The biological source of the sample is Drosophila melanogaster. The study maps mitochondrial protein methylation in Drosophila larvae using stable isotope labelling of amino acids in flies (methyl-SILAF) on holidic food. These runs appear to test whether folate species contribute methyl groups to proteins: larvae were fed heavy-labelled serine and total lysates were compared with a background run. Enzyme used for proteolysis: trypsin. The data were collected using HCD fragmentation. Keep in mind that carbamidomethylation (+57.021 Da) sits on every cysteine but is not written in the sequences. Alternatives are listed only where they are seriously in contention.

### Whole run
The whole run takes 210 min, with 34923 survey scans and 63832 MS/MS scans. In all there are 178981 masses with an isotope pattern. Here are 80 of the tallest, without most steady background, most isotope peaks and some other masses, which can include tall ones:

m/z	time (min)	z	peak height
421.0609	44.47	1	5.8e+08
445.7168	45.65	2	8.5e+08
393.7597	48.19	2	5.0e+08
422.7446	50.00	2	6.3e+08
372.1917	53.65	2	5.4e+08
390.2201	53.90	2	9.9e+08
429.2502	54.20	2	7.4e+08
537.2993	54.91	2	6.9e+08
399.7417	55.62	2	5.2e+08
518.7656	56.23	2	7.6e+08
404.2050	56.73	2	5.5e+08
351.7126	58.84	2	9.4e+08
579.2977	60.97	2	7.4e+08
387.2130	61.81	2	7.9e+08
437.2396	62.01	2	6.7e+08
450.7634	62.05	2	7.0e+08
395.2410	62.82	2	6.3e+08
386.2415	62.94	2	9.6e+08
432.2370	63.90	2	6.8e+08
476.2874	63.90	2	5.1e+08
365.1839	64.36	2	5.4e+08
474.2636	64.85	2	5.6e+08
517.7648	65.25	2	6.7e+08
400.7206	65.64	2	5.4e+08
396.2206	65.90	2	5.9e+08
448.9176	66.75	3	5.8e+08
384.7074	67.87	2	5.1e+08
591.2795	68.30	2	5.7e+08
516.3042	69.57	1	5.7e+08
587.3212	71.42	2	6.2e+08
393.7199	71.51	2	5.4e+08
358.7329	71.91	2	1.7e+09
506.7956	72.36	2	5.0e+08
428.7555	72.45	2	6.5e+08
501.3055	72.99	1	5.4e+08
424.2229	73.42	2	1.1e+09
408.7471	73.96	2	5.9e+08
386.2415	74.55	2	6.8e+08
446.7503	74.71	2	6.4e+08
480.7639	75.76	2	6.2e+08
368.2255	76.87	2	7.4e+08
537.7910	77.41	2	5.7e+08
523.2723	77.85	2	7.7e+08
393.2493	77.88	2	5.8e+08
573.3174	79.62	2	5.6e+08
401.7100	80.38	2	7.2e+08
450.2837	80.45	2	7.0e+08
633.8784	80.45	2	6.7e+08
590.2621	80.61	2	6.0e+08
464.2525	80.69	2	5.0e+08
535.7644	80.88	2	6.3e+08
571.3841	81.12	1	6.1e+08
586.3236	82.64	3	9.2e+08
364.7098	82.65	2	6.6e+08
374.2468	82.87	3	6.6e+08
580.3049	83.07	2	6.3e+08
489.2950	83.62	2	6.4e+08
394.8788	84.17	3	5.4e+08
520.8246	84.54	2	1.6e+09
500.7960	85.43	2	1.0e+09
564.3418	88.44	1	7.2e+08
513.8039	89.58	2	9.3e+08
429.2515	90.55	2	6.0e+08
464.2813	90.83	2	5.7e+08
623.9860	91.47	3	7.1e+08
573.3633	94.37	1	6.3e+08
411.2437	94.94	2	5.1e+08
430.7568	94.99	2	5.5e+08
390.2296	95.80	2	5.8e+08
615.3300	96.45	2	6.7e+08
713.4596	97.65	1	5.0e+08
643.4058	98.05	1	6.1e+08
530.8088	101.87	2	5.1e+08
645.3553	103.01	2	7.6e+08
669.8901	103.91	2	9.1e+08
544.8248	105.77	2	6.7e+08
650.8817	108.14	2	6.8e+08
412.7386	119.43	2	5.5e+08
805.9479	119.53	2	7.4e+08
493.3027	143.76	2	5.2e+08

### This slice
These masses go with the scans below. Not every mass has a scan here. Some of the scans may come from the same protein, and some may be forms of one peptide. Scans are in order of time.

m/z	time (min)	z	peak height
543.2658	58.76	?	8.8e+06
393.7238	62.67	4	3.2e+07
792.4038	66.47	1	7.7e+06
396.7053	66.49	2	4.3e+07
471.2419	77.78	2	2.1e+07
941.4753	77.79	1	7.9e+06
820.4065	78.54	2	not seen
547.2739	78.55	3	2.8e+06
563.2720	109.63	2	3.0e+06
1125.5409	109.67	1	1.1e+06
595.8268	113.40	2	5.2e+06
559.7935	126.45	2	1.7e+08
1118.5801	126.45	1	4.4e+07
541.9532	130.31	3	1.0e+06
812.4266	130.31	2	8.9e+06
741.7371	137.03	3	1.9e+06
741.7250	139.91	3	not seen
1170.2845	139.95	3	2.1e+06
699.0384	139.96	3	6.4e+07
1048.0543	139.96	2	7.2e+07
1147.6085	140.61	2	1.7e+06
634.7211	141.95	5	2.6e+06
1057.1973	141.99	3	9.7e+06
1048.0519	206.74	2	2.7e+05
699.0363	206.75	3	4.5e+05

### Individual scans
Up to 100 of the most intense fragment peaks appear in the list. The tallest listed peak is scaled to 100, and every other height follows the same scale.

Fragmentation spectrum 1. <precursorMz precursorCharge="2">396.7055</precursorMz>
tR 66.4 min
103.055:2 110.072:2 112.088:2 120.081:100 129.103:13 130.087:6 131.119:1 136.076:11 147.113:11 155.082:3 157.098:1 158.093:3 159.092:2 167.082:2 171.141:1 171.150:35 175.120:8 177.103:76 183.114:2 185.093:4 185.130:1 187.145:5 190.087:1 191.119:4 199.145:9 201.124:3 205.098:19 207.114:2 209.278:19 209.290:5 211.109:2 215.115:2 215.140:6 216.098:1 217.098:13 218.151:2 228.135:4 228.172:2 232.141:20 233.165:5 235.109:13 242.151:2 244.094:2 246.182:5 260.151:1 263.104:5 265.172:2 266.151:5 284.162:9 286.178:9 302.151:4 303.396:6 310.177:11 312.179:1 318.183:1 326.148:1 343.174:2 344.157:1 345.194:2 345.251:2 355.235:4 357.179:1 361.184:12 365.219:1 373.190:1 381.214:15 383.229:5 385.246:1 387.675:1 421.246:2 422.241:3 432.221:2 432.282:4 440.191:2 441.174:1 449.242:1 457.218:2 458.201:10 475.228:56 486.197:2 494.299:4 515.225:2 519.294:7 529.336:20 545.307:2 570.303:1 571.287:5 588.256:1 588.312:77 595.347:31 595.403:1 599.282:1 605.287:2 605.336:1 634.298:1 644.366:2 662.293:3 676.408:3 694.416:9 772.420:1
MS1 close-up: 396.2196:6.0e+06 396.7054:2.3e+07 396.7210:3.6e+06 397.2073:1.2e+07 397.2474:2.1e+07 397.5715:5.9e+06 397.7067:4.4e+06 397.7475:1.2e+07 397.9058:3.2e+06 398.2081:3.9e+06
Matches:
1. GFLNEGR (confidence 98%)
From: Short/branched chain specific acyl-CoA dehydrogenase, mitochondrial (GH07925p, Q9VVU1)
Marked peaks:
y1 175.120
y2 232.141
y3 361.184
y4 475.228
y5 588.312
b2 205.098
b3 318.183
b4 432.221
y1-NH3 158.093
y2-NH3 215.115
y3-H2O 343.174
y3-NH3 344.157
y4-H2O 457.218
y4-NH3 458.201
y5-H2O 570.303
y5-NH3 571.287
a2 177.103
int(NE-CO) 216.098
int(LN) 228.135
int(NE) 244.094
int(LNE) 357.179
imm R-NH3 112.088
imm F 120.081

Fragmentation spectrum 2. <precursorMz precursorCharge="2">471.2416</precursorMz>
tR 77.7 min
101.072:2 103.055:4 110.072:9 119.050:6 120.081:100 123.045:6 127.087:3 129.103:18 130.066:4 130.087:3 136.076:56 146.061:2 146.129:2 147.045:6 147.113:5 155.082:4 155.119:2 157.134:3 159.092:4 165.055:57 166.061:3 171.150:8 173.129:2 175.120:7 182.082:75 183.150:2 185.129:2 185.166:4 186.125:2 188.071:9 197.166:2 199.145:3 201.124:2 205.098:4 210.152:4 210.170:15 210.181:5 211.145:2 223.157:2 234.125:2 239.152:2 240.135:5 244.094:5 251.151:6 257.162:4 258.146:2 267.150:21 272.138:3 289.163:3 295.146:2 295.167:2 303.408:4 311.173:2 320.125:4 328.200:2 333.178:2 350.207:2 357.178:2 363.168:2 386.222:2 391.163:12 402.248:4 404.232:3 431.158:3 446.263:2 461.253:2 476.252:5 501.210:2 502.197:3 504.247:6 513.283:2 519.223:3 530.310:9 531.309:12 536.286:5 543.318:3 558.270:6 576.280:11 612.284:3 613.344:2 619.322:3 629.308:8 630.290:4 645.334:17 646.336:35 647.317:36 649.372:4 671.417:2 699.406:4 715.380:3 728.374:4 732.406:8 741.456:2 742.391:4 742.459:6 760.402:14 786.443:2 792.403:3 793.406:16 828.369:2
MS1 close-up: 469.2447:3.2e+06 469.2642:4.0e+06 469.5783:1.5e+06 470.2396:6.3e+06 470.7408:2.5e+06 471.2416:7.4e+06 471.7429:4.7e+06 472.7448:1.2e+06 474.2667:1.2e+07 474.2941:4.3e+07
Matches:
1. KQFGDAIY (confidence 99%)
From: Short/branched chain specific acyl-CoA dehydrogenase, mitochondrial (GH07925p, Q9VVU1)
Marked peaks:
y1 182.082
y2 295.167
b2 257.162
b3 404.232
b4 461.253
b5 576.280
b6 647.317
b7 760.402
b2-H2O 239.152
b2-NH3 240.135
b3-H2O 386.222
b5-H2O 558.270
b6-H2O 629.308
b6-NH3 630.290
b7-H2O 742.391
a6 619.322
a7 732.406
int(AI-CO) 157.134
int(AI) 185.129
int(FG) 205.098
int(GDA) 244.094
int(FGD) 320.125
int(GDAI) 357.178
int(FGDA) 391.163
imm Q 101.072
imm F 120.081
imm Y 136.076

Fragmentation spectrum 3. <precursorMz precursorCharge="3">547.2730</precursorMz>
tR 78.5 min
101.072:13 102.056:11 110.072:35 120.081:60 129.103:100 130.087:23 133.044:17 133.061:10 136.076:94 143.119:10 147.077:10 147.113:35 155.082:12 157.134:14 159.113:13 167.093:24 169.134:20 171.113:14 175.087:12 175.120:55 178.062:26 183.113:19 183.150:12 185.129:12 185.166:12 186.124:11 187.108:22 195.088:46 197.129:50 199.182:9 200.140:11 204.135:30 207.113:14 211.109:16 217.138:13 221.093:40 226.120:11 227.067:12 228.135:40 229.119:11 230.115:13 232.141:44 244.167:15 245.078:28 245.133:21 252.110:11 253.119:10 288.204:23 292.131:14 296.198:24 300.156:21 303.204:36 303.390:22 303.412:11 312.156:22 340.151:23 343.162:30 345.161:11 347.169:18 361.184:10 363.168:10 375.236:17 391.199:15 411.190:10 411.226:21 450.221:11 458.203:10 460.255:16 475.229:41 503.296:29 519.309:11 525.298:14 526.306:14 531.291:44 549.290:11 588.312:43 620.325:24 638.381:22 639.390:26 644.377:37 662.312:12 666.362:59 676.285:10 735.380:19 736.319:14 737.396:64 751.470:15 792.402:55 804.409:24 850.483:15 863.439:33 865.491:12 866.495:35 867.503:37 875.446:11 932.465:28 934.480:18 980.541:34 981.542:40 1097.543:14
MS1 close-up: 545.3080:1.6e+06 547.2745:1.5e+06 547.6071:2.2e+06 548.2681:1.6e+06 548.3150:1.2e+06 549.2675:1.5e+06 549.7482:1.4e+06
Relative to scan 1, this peptide measures about 847.40 Da heavier. Shared peaks include that scan's y1, y2, y3, y4 and y5.
Matches:
1. GHGYKYAAGFLNEGR (confidence 99%)
From: Short/branched chain specific acyl-CoA dehydrogenase, mitochondrial (GH07925p, Q9VVU1)
Marked peaks:
y1 175.120
y2 232.141
y3 361.184
y4 475.229
y5 588.312
y6 735.380
y7 792.402
y8 863.439
y9 934.480
y10 1097.543
b2 195.088
b3 252.110
y4-NH3 458.203
b6-NH3++ 345.161
a2 167.093
int(YAAG) 363.168
imm E 102.056
imm H 110.072
imm F 120.081
imm Y 136.076

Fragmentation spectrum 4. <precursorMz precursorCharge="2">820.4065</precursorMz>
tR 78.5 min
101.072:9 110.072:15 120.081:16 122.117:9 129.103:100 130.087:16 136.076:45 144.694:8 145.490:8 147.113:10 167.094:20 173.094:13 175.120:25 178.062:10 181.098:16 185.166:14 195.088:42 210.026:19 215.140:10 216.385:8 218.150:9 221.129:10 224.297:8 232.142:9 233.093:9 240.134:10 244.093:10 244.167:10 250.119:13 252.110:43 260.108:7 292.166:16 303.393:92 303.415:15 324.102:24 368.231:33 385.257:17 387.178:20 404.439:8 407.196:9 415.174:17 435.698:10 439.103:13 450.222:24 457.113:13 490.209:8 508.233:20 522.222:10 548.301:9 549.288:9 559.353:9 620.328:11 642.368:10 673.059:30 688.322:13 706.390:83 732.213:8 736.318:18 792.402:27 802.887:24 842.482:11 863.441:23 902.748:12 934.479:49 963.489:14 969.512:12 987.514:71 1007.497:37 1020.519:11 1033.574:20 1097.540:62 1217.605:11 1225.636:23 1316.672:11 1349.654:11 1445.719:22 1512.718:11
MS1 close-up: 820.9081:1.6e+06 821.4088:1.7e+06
Same neutral mass as scan 3, in a different charge state and at about the same time. Recurring here: scan 3's b2, b3, y1, y2, y7, y8, y9 and y10.
Matches:
1. GHGYKYAAGFLNEGR (confidence 99%)
From: Short/branched chain specific acyl-CoA dehydrogenase, mitochondrial (GH07925p, Q9VVU1)
Marked peaks:
y1 175.120
y2 232.142
y7 792.402
y8 863.441
y9 934.479
y10 1097.540
y11 1225.636
y13 1445.719
b2 195.088
b3 252.110
b4 415.174
b6-H2O 688.322
a2 167.094
a4 387.178
imm H 110.072
imm F 120.081
imm Y 136.076

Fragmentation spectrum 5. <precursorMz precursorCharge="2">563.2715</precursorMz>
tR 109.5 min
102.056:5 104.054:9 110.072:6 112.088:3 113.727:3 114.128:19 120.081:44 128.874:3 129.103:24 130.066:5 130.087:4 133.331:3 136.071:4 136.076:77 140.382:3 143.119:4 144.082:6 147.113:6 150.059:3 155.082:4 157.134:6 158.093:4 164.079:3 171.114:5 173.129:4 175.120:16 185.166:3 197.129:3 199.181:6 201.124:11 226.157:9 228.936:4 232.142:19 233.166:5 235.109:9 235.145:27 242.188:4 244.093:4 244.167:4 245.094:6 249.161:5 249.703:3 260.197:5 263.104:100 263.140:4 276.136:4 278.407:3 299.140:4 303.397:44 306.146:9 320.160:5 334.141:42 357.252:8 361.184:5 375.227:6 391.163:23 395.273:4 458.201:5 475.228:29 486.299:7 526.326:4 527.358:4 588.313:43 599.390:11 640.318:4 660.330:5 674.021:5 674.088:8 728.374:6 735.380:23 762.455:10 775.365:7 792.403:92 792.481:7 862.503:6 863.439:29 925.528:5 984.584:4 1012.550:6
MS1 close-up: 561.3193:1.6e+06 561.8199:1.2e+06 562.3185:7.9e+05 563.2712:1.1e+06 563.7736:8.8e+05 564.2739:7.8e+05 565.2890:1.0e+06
Relative to scan 1, the neutral mass is about 333.13 Da heavier. The peaks in common include that scan's y1, y2, y3, y4 and y5.
Matches:
1. (+27.99)-YAAGFLNEGR (confidence 90%)
From: Short/branched chain specific acyl-CoA dehydrogenase, mitochondrial (GH07925p, Q9VVU1)
Marked peaks:
y1 175.120
y2 232.142
y3 361.184
y4 475.228
y5 588.313
y6 735.380
y7 792.403
y8 863.439
b2 263.104
b3 334.141
b4 391.163
y1-NH3 158.093
y4-NH3 458.201
b2-H2O 245.094
a2 235.109
a3 306.146
int(NE) 244.093
int(AGF) 276.136
imm E 102.056
imm R-NH3 112.088
imm F 120.081
imm Y 136.076

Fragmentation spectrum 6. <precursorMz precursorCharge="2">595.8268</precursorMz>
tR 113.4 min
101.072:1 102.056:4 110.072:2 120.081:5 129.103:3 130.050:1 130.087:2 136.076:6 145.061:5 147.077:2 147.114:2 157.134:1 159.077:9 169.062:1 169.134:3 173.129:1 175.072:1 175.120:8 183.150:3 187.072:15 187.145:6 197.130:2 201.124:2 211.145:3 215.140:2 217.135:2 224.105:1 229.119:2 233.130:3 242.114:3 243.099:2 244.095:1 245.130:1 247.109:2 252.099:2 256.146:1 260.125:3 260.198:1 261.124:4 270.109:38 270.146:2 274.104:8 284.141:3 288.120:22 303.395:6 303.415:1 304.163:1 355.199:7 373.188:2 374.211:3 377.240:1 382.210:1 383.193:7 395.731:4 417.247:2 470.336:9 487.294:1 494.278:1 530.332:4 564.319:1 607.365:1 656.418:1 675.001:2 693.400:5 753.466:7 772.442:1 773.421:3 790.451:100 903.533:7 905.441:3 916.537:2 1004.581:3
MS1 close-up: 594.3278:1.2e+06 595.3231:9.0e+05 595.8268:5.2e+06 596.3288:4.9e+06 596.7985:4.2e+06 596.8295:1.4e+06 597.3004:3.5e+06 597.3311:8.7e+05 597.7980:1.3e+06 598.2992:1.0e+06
Matches:
1. DATIPYLLER (confidence 99%)
From: Short/branched chain specific acyl-CoA dehydrogenase, mitochondrial (GH07925p, Q9VVU1)
Marked peaks:
y1 175.120
y2 304.163
y3 417.247
y4 530.332
y5 693.400
y6 790.451
y6++ 395.731
y7 903.533
y8 1004.581
b2 187.072
b3 288.120
y6-H2O 772.442
y6-NH3 773.421
y8-NH3++ 494.278
b2-H2O 169.062
b3-H2O 270.109
b4-H2O 383.193
a2 159.077
a3 260.125
int(IP-CO) 183.150
int(TI-CO) 187.145
int(TI-H2O) 197.130
int(IP) 211.145
int(TI) 215.140
int(PY-CO) 233.130
int(PY) 261.124
int(IPY) 374.211
int(IPYL) 487.294
imm E 102.056
imm Y 136.076

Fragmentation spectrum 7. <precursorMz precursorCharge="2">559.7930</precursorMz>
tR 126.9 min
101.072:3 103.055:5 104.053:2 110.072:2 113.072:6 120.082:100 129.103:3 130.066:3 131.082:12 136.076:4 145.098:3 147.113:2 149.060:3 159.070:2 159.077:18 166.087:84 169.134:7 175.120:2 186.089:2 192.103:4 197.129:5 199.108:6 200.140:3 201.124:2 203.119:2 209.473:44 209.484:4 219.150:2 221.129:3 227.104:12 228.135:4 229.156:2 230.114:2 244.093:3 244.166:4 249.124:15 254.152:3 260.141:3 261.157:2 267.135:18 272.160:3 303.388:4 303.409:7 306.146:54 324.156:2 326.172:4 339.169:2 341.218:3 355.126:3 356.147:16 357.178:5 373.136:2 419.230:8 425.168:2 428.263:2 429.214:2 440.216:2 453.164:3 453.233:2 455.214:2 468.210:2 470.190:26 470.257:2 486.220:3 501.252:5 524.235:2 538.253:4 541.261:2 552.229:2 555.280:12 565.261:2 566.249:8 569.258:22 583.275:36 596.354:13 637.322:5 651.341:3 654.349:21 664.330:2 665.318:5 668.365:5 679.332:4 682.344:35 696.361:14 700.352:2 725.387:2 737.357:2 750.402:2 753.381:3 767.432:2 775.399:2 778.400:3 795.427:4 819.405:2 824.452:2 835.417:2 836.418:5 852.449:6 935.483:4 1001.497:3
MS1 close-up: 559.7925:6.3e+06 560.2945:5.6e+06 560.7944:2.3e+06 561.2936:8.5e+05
Matches:
1. VPEENILGTF (confidence 99%)
From: Short/branched chain specific acyl-CoA dehydrogenase, mitochondrial (GH07925p, Q9VVU1)
Marked peaks:
y1 166.087
y2 267.135
y3 324.156
b2 197.129
b3 326.172
b4 455.214
b5 569.258
b6 682.344
b7 795.427
b8 852.449
y2-H2O 249.124
y3-H2O 306.146
y4-H2O 419.230
y7-H2O 775.399
y9-H2O 1001.497
b5-NH3 552.229
b6-H2O 664.330
b6-NH3 665.318
b7-NH3 778.400
b8-NH3 835.417
b9-H2O 935.483
a2 169.134
a5 541.261
a6 654.349
a7 767.432
a8 824.452
int(GT-CO) 131.082
int(GT) 159.077
int(PE-CO) 199.108
int(NI-CO) 200.140
int(PE) 227.104
int(NI) 228.135
int(EN) 244.093
int(LGT-H2O) 254.152
int(LGT) 272.160
int(ENI-H2O) 339.169
int(NIL) 341.218
int(EEN-H2O) 355.126
int(PEE) 356.147
int(ENI) 357.178
int(EEN) 373.136
int(PEEN) 470.190
int(EENI) 486.220
int(PEENI) 583.275
int(PEENIL) 696.361
imm F 120.082

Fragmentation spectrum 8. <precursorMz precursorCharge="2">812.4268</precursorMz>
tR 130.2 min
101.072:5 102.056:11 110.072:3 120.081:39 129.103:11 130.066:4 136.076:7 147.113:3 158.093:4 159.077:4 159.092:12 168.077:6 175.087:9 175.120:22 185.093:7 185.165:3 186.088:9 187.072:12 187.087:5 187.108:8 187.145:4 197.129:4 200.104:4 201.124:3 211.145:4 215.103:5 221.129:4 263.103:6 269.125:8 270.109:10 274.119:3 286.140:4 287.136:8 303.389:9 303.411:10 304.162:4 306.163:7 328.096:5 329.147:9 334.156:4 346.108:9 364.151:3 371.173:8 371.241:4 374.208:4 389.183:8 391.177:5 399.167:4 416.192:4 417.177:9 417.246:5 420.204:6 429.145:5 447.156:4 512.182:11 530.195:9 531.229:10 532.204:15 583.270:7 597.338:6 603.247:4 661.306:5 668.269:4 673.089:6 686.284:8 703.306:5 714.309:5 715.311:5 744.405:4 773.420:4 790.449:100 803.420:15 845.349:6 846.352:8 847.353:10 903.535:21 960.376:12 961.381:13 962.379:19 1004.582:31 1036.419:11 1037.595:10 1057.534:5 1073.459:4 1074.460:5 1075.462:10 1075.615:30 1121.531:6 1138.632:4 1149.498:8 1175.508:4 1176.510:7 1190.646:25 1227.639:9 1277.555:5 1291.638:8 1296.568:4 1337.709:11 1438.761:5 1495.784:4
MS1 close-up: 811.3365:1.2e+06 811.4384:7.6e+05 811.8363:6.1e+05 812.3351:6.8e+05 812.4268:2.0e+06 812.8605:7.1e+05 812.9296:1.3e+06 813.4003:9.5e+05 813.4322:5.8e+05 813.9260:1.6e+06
Relative to scan 6, the neutral mass is about 433.20 Da heavier. The peaks in common include that scan's y1, y2, y3, y6, y7 and y8.
Matches:
1. QGTFDATIPYLLER (confidence 99%)
From: Short/branched chain specific acyl-CoA dehydrogenase, mitochondrial (GH07925p, Q9VVU1)
Marked peaks:
y1 175.120
y2 304.162
y3 417.246
y6 790.449
y7 903.535
y8 1004.582
y9 1075.615
y10 1190.646
y11 1337.709
y12 1438.761
y13 1495.784
b2 186.088
b3 287.136
y6-NH3 773.420
b2-H2O 168.077
b3-H2O 269.125
b3-NH3 270.109
b4-H2O 416.192
b4-NH3 417.177
b5-NH3 532.204
b6-NH3 603.247
b7-H2O 703.306
a1 101.072
a2 158.093
parent-H2O++ 803.420
int(GT) 159.077
int(DA) 187.072
int(IP) 211.145
int(FD) 263.103
int(TFD) 364.151
int(IPY) 374.208
imm E 102.056
imm F 120.081
imm Y 136.076

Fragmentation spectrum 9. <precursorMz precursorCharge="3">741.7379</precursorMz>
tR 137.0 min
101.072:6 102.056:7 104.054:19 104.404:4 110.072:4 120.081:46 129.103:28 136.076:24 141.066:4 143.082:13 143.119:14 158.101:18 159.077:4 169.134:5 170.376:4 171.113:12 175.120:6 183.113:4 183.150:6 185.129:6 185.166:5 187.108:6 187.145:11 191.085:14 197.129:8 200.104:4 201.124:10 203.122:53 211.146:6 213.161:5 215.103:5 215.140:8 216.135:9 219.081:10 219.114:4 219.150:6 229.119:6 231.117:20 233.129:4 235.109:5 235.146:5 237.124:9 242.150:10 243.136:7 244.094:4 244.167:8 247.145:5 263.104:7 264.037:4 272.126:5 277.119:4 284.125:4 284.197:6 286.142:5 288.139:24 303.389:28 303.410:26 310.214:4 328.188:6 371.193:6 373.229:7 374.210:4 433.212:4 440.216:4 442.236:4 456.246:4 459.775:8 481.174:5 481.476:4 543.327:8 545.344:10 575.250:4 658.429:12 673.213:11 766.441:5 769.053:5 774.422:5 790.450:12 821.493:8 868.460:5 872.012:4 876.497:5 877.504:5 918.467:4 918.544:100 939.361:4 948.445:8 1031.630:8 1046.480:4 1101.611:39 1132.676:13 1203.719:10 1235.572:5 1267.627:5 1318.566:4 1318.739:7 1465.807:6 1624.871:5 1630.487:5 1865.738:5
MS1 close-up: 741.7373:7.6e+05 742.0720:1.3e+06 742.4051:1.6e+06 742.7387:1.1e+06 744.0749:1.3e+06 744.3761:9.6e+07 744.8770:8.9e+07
Matches:
1. MVGLAQGTFDATIPYLLERK (confidence 99%)
From: Short/branched chain specific acyl-CoA dehydrogenase, mitochondrial (GH07925p, Q9VVU1)
Marked peaks:
y4 545.344
y5 658.429
y6 821.493
y7 918.544
y7++ 459.775
y8 1031.630
y9 1132.676
y10 1203.719
y11 1318.739
y12 1465.807
b2 231.117
b3 288.139
y1-H2O 129.103
a2 203.122
int(GLA) 242.150
int(IPY) 374.210
imm Q 101.072
imm E 102.056
imm M 104.054
imm F 120.081
imm Y 136.076

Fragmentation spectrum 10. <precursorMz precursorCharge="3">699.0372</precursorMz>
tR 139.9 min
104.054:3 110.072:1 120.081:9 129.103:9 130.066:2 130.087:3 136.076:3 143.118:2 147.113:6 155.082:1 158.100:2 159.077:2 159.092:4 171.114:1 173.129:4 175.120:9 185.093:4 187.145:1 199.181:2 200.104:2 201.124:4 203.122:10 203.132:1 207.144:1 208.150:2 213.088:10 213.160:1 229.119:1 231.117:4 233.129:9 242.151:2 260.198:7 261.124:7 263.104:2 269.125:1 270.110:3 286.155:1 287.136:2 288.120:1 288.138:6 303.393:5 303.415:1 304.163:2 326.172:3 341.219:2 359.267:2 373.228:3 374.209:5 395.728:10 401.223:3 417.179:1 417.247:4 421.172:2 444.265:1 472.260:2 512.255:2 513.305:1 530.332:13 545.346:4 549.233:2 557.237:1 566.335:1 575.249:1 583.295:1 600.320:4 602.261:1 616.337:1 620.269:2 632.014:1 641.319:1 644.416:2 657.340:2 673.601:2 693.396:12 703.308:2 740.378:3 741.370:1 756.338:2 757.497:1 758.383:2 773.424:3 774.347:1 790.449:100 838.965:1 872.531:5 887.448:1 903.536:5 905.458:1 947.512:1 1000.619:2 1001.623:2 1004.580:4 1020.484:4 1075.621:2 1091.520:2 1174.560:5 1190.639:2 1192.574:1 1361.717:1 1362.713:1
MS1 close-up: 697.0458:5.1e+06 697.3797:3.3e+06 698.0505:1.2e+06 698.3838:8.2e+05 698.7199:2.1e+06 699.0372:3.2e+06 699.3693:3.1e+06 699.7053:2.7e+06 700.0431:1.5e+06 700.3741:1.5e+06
Relative to scan 9, the neutral mass is about 128.10 Da lighter. Shared peaks include that scan's b2 and b3. Moved by the same mass, divided by the ion's charge: that scan's y4 to 417.247 (y3 here), y5 to 530.332 (y4 here), y6 to 693.396 (y5 here), y7 to 790.449 (y6 here), y7++ to 395.728 (y6++ here).
Matches:
1. MVGLAQGTFDATIPYLLER (confidence 99%)
From: Short/branched chain specific acyl-CoA dehydrogenase, mitochondrial (GH07925p, Q9VVU1)
Marked peaks:
y1 175.120
y2 304.163
y3 417.247
y4 530.332
y5 693.396
y6 790.449
y6++ 395.728
y7 903.536
y8 1004.580
y9 1075.621
y10 1190.639
b2 231.117
b3 288.138
b4 401.223
b5 472.260
b6 600.320
b7 657.340
b8 758.383
b9 905.458
b10 1020.484
b11 1091.520
b12 1192.574
y2-H2O 286.155
y2-NH3 287.136
y4-NH3 513.305
y6-NH3 773.424
b6-NH3 583.295
b8-H2O 740.378
b8-NH3 741.370
b9-H2O 887.448
b12-H2O 1174.560
a2 203.122
a4 373.228
a5 444.265
int(GL-CO) 143.118
int(GT) 159.077
int(GL) 171.114
int(AQ) 200.104
int(PY-CO) 233.129
int(GLA) 242.151
int(PY) 261.124
int(FD) 263.104
int(DAT-H2O) 270.110
int(DAT) 288.120
int(VGLA) 341.219
int(IPY) 374.209
int(GTFD) 421.172
int(PYLLE) 616.337
imm M 104.054
imm F 120.081
imm Y 136.076

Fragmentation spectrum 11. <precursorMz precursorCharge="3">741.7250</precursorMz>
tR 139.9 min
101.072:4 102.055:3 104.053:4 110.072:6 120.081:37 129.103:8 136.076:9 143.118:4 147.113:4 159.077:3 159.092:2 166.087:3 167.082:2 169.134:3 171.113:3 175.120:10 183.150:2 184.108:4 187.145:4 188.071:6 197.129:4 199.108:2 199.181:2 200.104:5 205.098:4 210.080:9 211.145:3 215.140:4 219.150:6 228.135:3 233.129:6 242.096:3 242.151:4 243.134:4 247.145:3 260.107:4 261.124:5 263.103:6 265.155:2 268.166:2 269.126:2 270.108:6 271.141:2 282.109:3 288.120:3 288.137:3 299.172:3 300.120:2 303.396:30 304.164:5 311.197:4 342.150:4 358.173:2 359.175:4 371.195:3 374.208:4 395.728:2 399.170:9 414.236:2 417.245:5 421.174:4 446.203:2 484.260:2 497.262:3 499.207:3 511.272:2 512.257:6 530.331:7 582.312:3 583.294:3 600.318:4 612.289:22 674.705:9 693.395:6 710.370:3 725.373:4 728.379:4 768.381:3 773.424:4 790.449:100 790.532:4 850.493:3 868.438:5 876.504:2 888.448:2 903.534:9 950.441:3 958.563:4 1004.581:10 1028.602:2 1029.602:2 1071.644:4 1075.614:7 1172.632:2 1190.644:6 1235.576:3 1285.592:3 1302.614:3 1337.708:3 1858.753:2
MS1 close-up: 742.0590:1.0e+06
Against scan 10, this peptide measures about 128.06 Da heavier. Shared peaks include that scan's y4, y5, y6, y6++, y7, y8, y9 and y10. Moved by the same mass: scan 10's b2 to 359.175 (b3 here), b5 to 600.318 (b6 here), b6 to 728.379 (b7 here).
Matches:
1. QMVGLAQGTFDATIPYLLER (confidence 99%)
From: Short/branched chain specific acyl-CoA dehydrogenase, mitochondrial (GH07925p, Q9VVU1)
Marked peaks:
y1 175.120
y2 304.164
y3 417.245
y4 530.331
y5 693.395
y6 790.449
y6++ 395.728
y7 903.534
y8 1004.581
y9 1075.614
y10 1190.644
y11 1337.708
b2 260.107
b3 359.175
b6 600.318
b7 728.379
y6-NH3 773.424
y10-H2O 1172.632
b2-H2O 242.096
b3-NH3 342.150
b4-NH3 399.170
b5-H2O 511.272
b5-NH3 512.257
b6-H2O 582.312
b6-NH3 583.294
b7-H2O 710.370
b9-H2O 868.438
b13-H2O 1302.614
a1 101.072
int(GL-CO) 143.118
int(GT) 159.077
int(GL) 171.113
int(IP-CO) 183.150
int(TI-CO) 187.145
int(TI-H2O) 197.129
int(AQ) 200.104
int(IP) 211.145
int(TI) 215.140
int(PY-CO) 233.129
int(GLA) 242.151
int(LE) 243.134
int(PY) 261.124
int(FD) 263.103
int(DAT-H2O) 270.108
int(DAT) 288.120
int(MVG) 288.137
int(AQGT) 358.173
int(IPY) 374.208
int(GTFD) 421.174
imm E 102.055
imm M 104.053
imm F 120.081
imm Y 136.076

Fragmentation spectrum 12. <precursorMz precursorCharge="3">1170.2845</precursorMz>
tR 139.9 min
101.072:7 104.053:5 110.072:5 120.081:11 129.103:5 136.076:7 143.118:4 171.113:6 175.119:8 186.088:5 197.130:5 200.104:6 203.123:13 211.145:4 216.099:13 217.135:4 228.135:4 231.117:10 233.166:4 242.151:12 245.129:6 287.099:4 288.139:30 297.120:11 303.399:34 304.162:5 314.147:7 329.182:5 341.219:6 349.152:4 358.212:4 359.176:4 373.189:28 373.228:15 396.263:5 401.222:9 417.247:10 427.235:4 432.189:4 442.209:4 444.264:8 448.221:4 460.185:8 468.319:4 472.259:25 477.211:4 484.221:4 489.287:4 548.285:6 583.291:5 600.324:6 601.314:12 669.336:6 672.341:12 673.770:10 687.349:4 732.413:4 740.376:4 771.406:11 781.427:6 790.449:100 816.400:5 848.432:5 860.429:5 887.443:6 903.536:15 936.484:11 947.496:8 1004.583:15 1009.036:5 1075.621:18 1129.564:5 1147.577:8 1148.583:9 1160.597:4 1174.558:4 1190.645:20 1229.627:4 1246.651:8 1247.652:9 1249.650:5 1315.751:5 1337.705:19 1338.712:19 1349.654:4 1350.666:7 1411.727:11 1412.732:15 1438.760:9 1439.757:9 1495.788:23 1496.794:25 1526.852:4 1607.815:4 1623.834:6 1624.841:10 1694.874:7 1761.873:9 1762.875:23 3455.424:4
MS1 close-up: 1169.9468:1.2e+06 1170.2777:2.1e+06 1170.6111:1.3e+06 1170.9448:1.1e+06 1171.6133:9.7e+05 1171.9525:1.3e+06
Relative to scan 11, the neutral mass is about 1285.68 Da heavier. Shared peaks include that scan's y2, y3, y6, y7, y8, y9, y10 and y11.
Matches:
1. AGFLNEGRIGIAAQM(+15.99)VGLAQGTFDATIPYLLER (confidence 90%)
From: Short/branched chain specific acyl-CoA dehydrogenase, mitochondrial (GH07925p, Q9VVU1)
Marked peaks:
y1 175.119
y2 304.162
y3 417.247
y6 790.449
y7 903.536
y8 1004.583
y9 1075.621
y10 1190.645
y11 1337.705
y12 1438.760
y13 1495.788
y14 1623.834
y15 1694.874
y23++ 1247.652
b12++ 600.324
a2 101.072
int(GIA) 242.151
int(VGLA) 341.219
int(QM(+15.99)VG) 432.189
imm M 104.053
imm F 120.081
imm Y 136.076
y11 M+1 1338.712
y12 M+1 1439.757
y13 M+1 1496.794
y14 M+1 1624.841

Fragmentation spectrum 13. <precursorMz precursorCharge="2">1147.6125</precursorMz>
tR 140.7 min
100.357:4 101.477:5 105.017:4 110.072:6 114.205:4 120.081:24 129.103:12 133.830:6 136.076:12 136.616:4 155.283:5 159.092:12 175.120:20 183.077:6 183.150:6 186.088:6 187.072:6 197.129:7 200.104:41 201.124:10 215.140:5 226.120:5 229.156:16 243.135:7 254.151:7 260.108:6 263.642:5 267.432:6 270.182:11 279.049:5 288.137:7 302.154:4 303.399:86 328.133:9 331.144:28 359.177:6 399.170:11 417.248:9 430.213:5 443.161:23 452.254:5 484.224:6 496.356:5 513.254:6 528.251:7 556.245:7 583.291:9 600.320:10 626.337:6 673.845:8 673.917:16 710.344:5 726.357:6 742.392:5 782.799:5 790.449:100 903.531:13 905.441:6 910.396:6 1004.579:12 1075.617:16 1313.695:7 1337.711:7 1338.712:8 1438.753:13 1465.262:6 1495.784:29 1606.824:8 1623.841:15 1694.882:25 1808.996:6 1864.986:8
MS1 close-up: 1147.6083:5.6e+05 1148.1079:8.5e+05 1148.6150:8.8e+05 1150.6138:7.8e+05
Relative to scan 11, this peptide measures about 71.06 Da heavier. Shared peaks include scan 11's y1, y3, y6, y7, y8, y9 and y11.
Matches:
1. AQMVGLAQGTFDATIPYLLER (confidence 90%)
From: Short/branched chain specific acyl-CoA dehydrogenase, mitochondrial (GH07925p, Q9VVU1)
Marked peaks:
y1 175.120
y3 417.248
y6 790.449
y7 903.531
y8 1004.579
y9 1075.617
y11 1337.711
y12 1438.753
y13 1495.784
y14 1623.841
y15 1694.882
y17 1864.986
b2 200.104
b3 331.144
b4 430.213
b6 600.320
y14-NH3 1606.824
b2-NH3 183.077
b6-NH3 583.291
int(QG) 186.088
int(DA) 187.072
int(TI-H2O) 197.129
int(TI) 215.140
int(LE) 243.135
int(QM) 260.108
int(VGL) 270.182
int(MVG) 288.137
int(QMV) 359.177
imm F 120.081
imm Y 136.076
y11 M+1 1338.712

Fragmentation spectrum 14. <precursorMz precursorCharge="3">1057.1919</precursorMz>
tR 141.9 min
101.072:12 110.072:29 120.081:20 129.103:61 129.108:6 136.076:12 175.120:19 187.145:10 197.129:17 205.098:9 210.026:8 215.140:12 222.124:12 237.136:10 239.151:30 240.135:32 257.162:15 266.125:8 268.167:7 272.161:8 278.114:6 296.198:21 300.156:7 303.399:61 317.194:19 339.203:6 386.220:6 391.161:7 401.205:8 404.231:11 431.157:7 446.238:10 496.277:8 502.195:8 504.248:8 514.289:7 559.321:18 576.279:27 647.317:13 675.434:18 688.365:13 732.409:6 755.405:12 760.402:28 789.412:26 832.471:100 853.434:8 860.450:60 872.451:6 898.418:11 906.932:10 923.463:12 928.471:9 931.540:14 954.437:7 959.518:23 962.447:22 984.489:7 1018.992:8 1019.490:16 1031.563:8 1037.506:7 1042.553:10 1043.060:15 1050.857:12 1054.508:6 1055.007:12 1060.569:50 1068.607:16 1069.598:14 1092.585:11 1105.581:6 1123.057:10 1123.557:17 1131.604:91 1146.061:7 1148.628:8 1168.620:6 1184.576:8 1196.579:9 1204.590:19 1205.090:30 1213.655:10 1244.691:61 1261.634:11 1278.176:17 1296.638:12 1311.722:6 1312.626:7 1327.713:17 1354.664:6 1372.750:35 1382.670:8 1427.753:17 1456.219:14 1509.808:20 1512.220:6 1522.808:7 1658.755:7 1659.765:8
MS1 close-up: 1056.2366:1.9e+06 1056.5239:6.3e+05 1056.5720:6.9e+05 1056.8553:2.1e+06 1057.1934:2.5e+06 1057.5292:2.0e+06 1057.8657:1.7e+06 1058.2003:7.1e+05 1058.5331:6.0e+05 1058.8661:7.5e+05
Matches:
1. KQFGDAIYNFQSMQHQIATVATEIEAAR as its M+2 isotope (confidence 90%)
From: Short/branched chain specific acyl-CoA dehydrogenase, mitochondrial (GH07925p, Q9VVU1)
Marked peaks:
y1 175.120
y3 317.194
y4 446.238
y5 559.321
y6 688.365
y7 789.412
y8 860.450
y9 959.518
y10 1060.569
y11 1131.604
y12 1244.691
y13 1372.750
y14 1509.808
y14++ 755.405
y17++ 928.471
y20++ 1123.057
y21++ 1204.590
y25++ 1382.670
y26++ 1456.219
b2 257.162
b3 404.231
b5 576.279
b6 647.317
b7 760.402
b8 923.463
b9 1037.506
b10 1184.576
b11 1312.626
b14 1658.755
b15++ 898.418
b16++ 962.447
b17++ 1018.992
b18++ 1054.508
y10-H2O 1042.553
b2-H2O 239.151
b2-NH3 240.135
b3-H2O 386.220
b4-H2O++ 222.124
b9-H2O 1019.490
b20-NH3++ 1146.061
a7 732.409
parent-NH3+++ 1050.857
int(FG) 205.098
int(QH) 266.125
int(ATV) 272.161
int(YN) 278.114
int(DAI) 300.156
int(FGDA) 391.161
int(VATE) 401.205
imm Q 101.072
imm H 110.072
imm F 120.081
imm Y 136.076
b18++ M+1 1055.007
y20++ M+1 1123.557
y21++ M+1 1205.090
b14 M+1 1659.765

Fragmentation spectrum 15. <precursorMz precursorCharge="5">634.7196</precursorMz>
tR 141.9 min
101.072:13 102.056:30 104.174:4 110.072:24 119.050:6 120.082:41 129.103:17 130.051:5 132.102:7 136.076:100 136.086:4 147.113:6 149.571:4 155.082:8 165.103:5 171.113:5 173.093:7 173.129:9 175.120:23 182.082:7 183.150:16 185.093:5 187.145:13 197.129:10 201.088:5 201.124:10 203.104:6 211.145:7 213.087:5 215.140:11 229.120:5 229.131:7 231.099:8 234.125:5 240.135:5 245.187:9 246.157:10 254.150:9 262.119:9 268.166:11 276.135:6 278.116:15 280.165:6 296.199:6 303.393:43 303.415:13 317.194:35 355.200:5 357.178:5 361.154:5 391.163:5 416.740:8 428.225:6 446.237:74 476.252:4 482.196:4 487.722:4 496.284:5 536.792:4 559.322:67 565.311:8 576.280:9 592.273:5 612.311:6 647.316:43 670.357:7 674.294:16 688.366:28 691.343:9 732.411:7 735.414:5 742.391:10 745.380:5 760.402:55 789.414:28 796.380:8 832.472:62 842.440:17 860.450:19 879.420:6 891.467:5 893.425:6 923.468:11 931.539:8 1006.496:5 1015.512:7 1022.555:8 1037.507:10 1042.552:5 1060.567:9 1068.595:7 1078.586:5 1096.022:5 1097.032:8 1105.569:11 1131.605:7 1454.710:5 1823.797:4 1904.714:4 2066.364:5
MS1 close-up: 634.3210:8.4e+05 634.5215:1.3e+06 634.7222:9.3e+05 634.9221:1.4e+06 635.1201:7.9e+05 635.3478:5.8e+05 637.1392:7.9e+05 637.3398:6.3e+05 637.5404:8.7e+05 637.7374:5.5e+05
Matches:
1. KQFGDAIYNFQSMQHQIATVATEIEAAR as its M+2 isotope (confidence 65%)
2. KQFGDAIYNFQSMQHQ(+0.98)IATVATEIEAAR as its M+1 isotope (confidence 10%)
3. KQFGDAIYNFQ(+0.98)SMQHQIATVATEIEAAR as its M+1 isotope (confidence 10%)
4. KQFGDAIYNFQSMQ(+0.98)HQIATVATEIEAAR as its M+1 isotope (confidence 10%)
From: Short/branched chain specific acyl-CoA dehydrogenase, mitochondrial (GH07925p, Q9VVU1)
Marked peaks (first sequence):
y1 175.120
y2 246.157
y3 317.194
y4 446.237
y5 559.322
y5++ 280.165
y6 688.366
y7 789.414
y8 860.450
y10 1060.567
y11 1131.605
b5 576.280
b6 647.316
b7 760.402
b8 923.468
b9 1037.507
y2-NH3 229.131
y4-H2O 428.225
y6-H2O 670.357
y8-H2O 842.440
y10-H2O 1042.552
b2-NH3 240.135
b7-H2O 742.391
b19-H2O++ 1096.022
a7 732.411
int(AT-H2O) 155.082
int(VA) 171.113
int(AT) 173.093
int(TV-CO) 173.129
int(EA) 201.088
int(TV) 201.124
int(TE-CO) 203.104
int(TE-H2O) 213.087
int(TE) 231.099
int(NF-CO) 234.125
int(NF) 262.119
int(QF) 276.135
int(YN) 278.116
int(GDAI) 357.178
int(FGDA) 391.163
imm Q 101.072
imm E 102.056
imm H 110.072
imm F 120.082
imm Y 136.076

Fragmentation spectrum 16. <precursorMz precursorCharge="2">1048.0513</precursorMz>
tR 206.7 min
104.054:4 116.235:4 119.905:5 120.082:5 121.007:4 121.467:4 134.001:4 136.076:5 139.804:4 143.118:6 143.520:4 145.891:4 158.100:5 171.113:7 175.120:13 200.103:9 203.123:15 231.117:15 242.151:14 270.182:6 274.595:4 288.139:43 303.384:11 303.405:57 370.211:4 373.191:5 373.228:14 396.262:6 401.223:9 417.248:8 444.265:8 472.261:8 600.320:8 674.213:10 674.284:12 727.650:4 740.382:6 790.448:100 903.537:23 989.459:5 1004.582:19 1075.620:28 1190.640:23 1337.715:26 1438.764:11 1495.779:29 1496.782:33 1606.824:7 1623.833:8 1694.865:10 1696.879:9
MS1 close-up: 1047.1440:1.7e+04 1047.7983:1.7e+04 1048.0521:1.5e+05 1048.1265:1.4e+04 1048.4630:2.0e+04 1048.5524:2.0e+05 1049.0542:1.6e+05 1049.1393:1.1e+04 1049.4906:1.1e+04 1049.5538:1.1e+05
The same neutral mass as scan 10, at another charge, but 67 min later. Recurring here: scan 10's b6, y1, y3, y6, y7, y8, y9 and y10.
Matches:
1. MVGLAQGTFDATIPYLLER (confidence 99%)
From: Short/branched chain specific acyl-CoA dehydrogenase, mitochondrial (GH07925p, Q9VVU1)
Marked peaks:
y1 175.120
y3 417.248
y6 790.448
y7 903.537
y8 1004.582
y9 1075.620
y10 1190.640
y11 1337.715
y12 1438.764
y13 1495.779
y14 1623.833
b2 231.117
b3 288.139
b4 401.223
b5 472.261
b6 600.320
y14-NH3 1606.824
b8-H2O 740.382
a2 203.123
a4 373.228
a5 444.265
int(GL-CO) 143.118
int(GL) 171.113
int(AQ) 200.103
int(GLA) 242.151
int(VGL) 270.182
int(GLAQ) 370.211
imm M 104.054
imm F 120.082
imm Y 136.076
y13 M+1 1496.782

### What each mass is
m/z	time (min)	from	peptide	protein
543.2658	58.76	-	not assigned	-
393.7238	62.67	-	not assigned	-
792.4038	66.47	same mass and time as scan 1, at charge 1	GFLNEGR	Short/branched chain specific acyl-CoA dehydrogenase, mitochondrial (Q9VVU1)
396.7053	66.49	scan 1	GFLNEGR	Short/branched chain specific acyl-CoA dehydrogenase, mitochondrial (Q9VVU1)
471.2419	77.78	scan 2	KQFGDAIY	Short/branched chain specific acyl-CoA dehydrogenase, mitochondrial (Q9VVU1)
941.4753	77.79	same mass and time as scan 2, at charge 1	KQFGDAIY	Short/branched chain specific acyl-CoA dehydrogenase, mitochondrial (Q9VVU1)
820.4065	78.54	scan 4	GHGYKYAAGFLNEGR	Short/branched chain specific acyl-CoA dehydrogenase, mitochondrial (Q9VVU1)
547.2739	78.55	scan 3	GHGYKYAAGFLNEGR	Short/branched chain specific acyl-CoA dehydrogenase, mitochondrial (Q9VVU1)
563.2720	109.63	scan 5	(+27.99)-YAAGFLNEGR	Short/branched chain specific acyl-CoA dehydrogenase, mitochondrial (Q9VVU1)
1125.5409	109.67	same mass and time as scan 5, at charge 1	(+27.99)-YAAGFLNEGR	Short/branched chain specific acyl-CoA dehydrogenase, mitochondrial (Q9VVU1)
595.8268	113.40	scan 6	DATIPYLLER	Short/branched chain specific acyl-CoA dehydrogenase, mitochondrial (Q9VVU1)
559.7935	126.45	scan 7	VPEENILGTF	Short/branched chain specific acyl-CoA dehydrogenase, mitochondrial (Q9VVU1)
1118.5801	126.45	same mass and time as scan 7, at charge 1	VPEENILGTF	Short/branched chain specific acyl-CoA dehydrogenase, mitochondrial (Q9VVU1)
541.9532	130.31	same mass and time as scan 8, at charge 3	QGTFDATIPYLLER	Short/branched chain specific acyl-CoA dehydrogenase, mitochondrial (Q9VVU1)
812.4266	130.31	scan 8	QGTFDATIPYLLER	Short/branched chain specific acyl-CoA dehydrogenase, mitochondrial (Q9VVU1)
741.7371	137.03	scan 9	MVGLAQGTFDATIPYLLERK	Short/branched chain specific acyl-CoA dehydrogenase, mitochondrial (Q9VVU1)
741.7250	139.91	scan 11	QMVGLAQGTFDATIPYLLER	Short/branched chain specific acyl-CoA dehydrogenase, mitochondrial (Q9VVU1)
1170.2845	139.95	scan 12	AGFLNEGRIGIAAQM(+15.99)VGLAQGTFDATIPYLLER	Short/branched chain specific acyl-CoA dehydrogenase, mitochondrial (Q9VVU1)
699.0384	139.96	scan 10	MVGLAQGTFDATIPYLLER	Short/branched chain specific acyl-CoA dehydrogenase, mitochondrial (Q9VVU1)
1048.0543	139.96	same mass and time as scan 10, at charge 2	MVGLAQGTFDATIPYLLER	Short/branched chain specific acyl-CoA dehydrogenase, mitochondrial (Q9VVU1)
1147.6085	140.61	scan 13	AQMVGLAQGTFDATIPYLLER	Short/branched chain specific acyl-CoA dehydrogenase, mitochondrial (Q9VVU1)
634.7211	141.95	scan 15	KQFGDAIYNFQSMQHQIATVATEIEAAR as its M+2 isotope (uncertain)	Short/branched chain specific acyl-CoA dehydrogenase, mitochondrial (Q9VVU1)
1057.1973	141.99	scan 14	KQFGDAIYNFQSMQHQIATVATEIEAAR as its M+2 isotope	Short/branched chain specific acyl-CoA dehydrogenase, mitochondrial (Q9VVU1)
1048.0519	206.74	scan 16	MVGLAQGTFDATIPYLLER	Short/branched chain specific acyl-CoA dehydrogenase, mitochondrial (Q9VVU1)
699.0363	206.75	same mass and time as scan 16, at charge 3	MVGLAQGTFDATIPYLLER	Short/branched chain specific acyl-CoA dehydrogenase, mitochondrial (Q9VVU1)

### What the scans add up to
- Scans 1, 2, 3, 4, 5, 6, 7, 8, 9, 10, 11, 12, 13, 14, 15 and 16: 13 peptides of Short/branched chain specific acyl-CoA dehydrogenase, mitochondrial (GH07925p, Q9VVU1). These scans cover residues 250-327 of its 414 residues.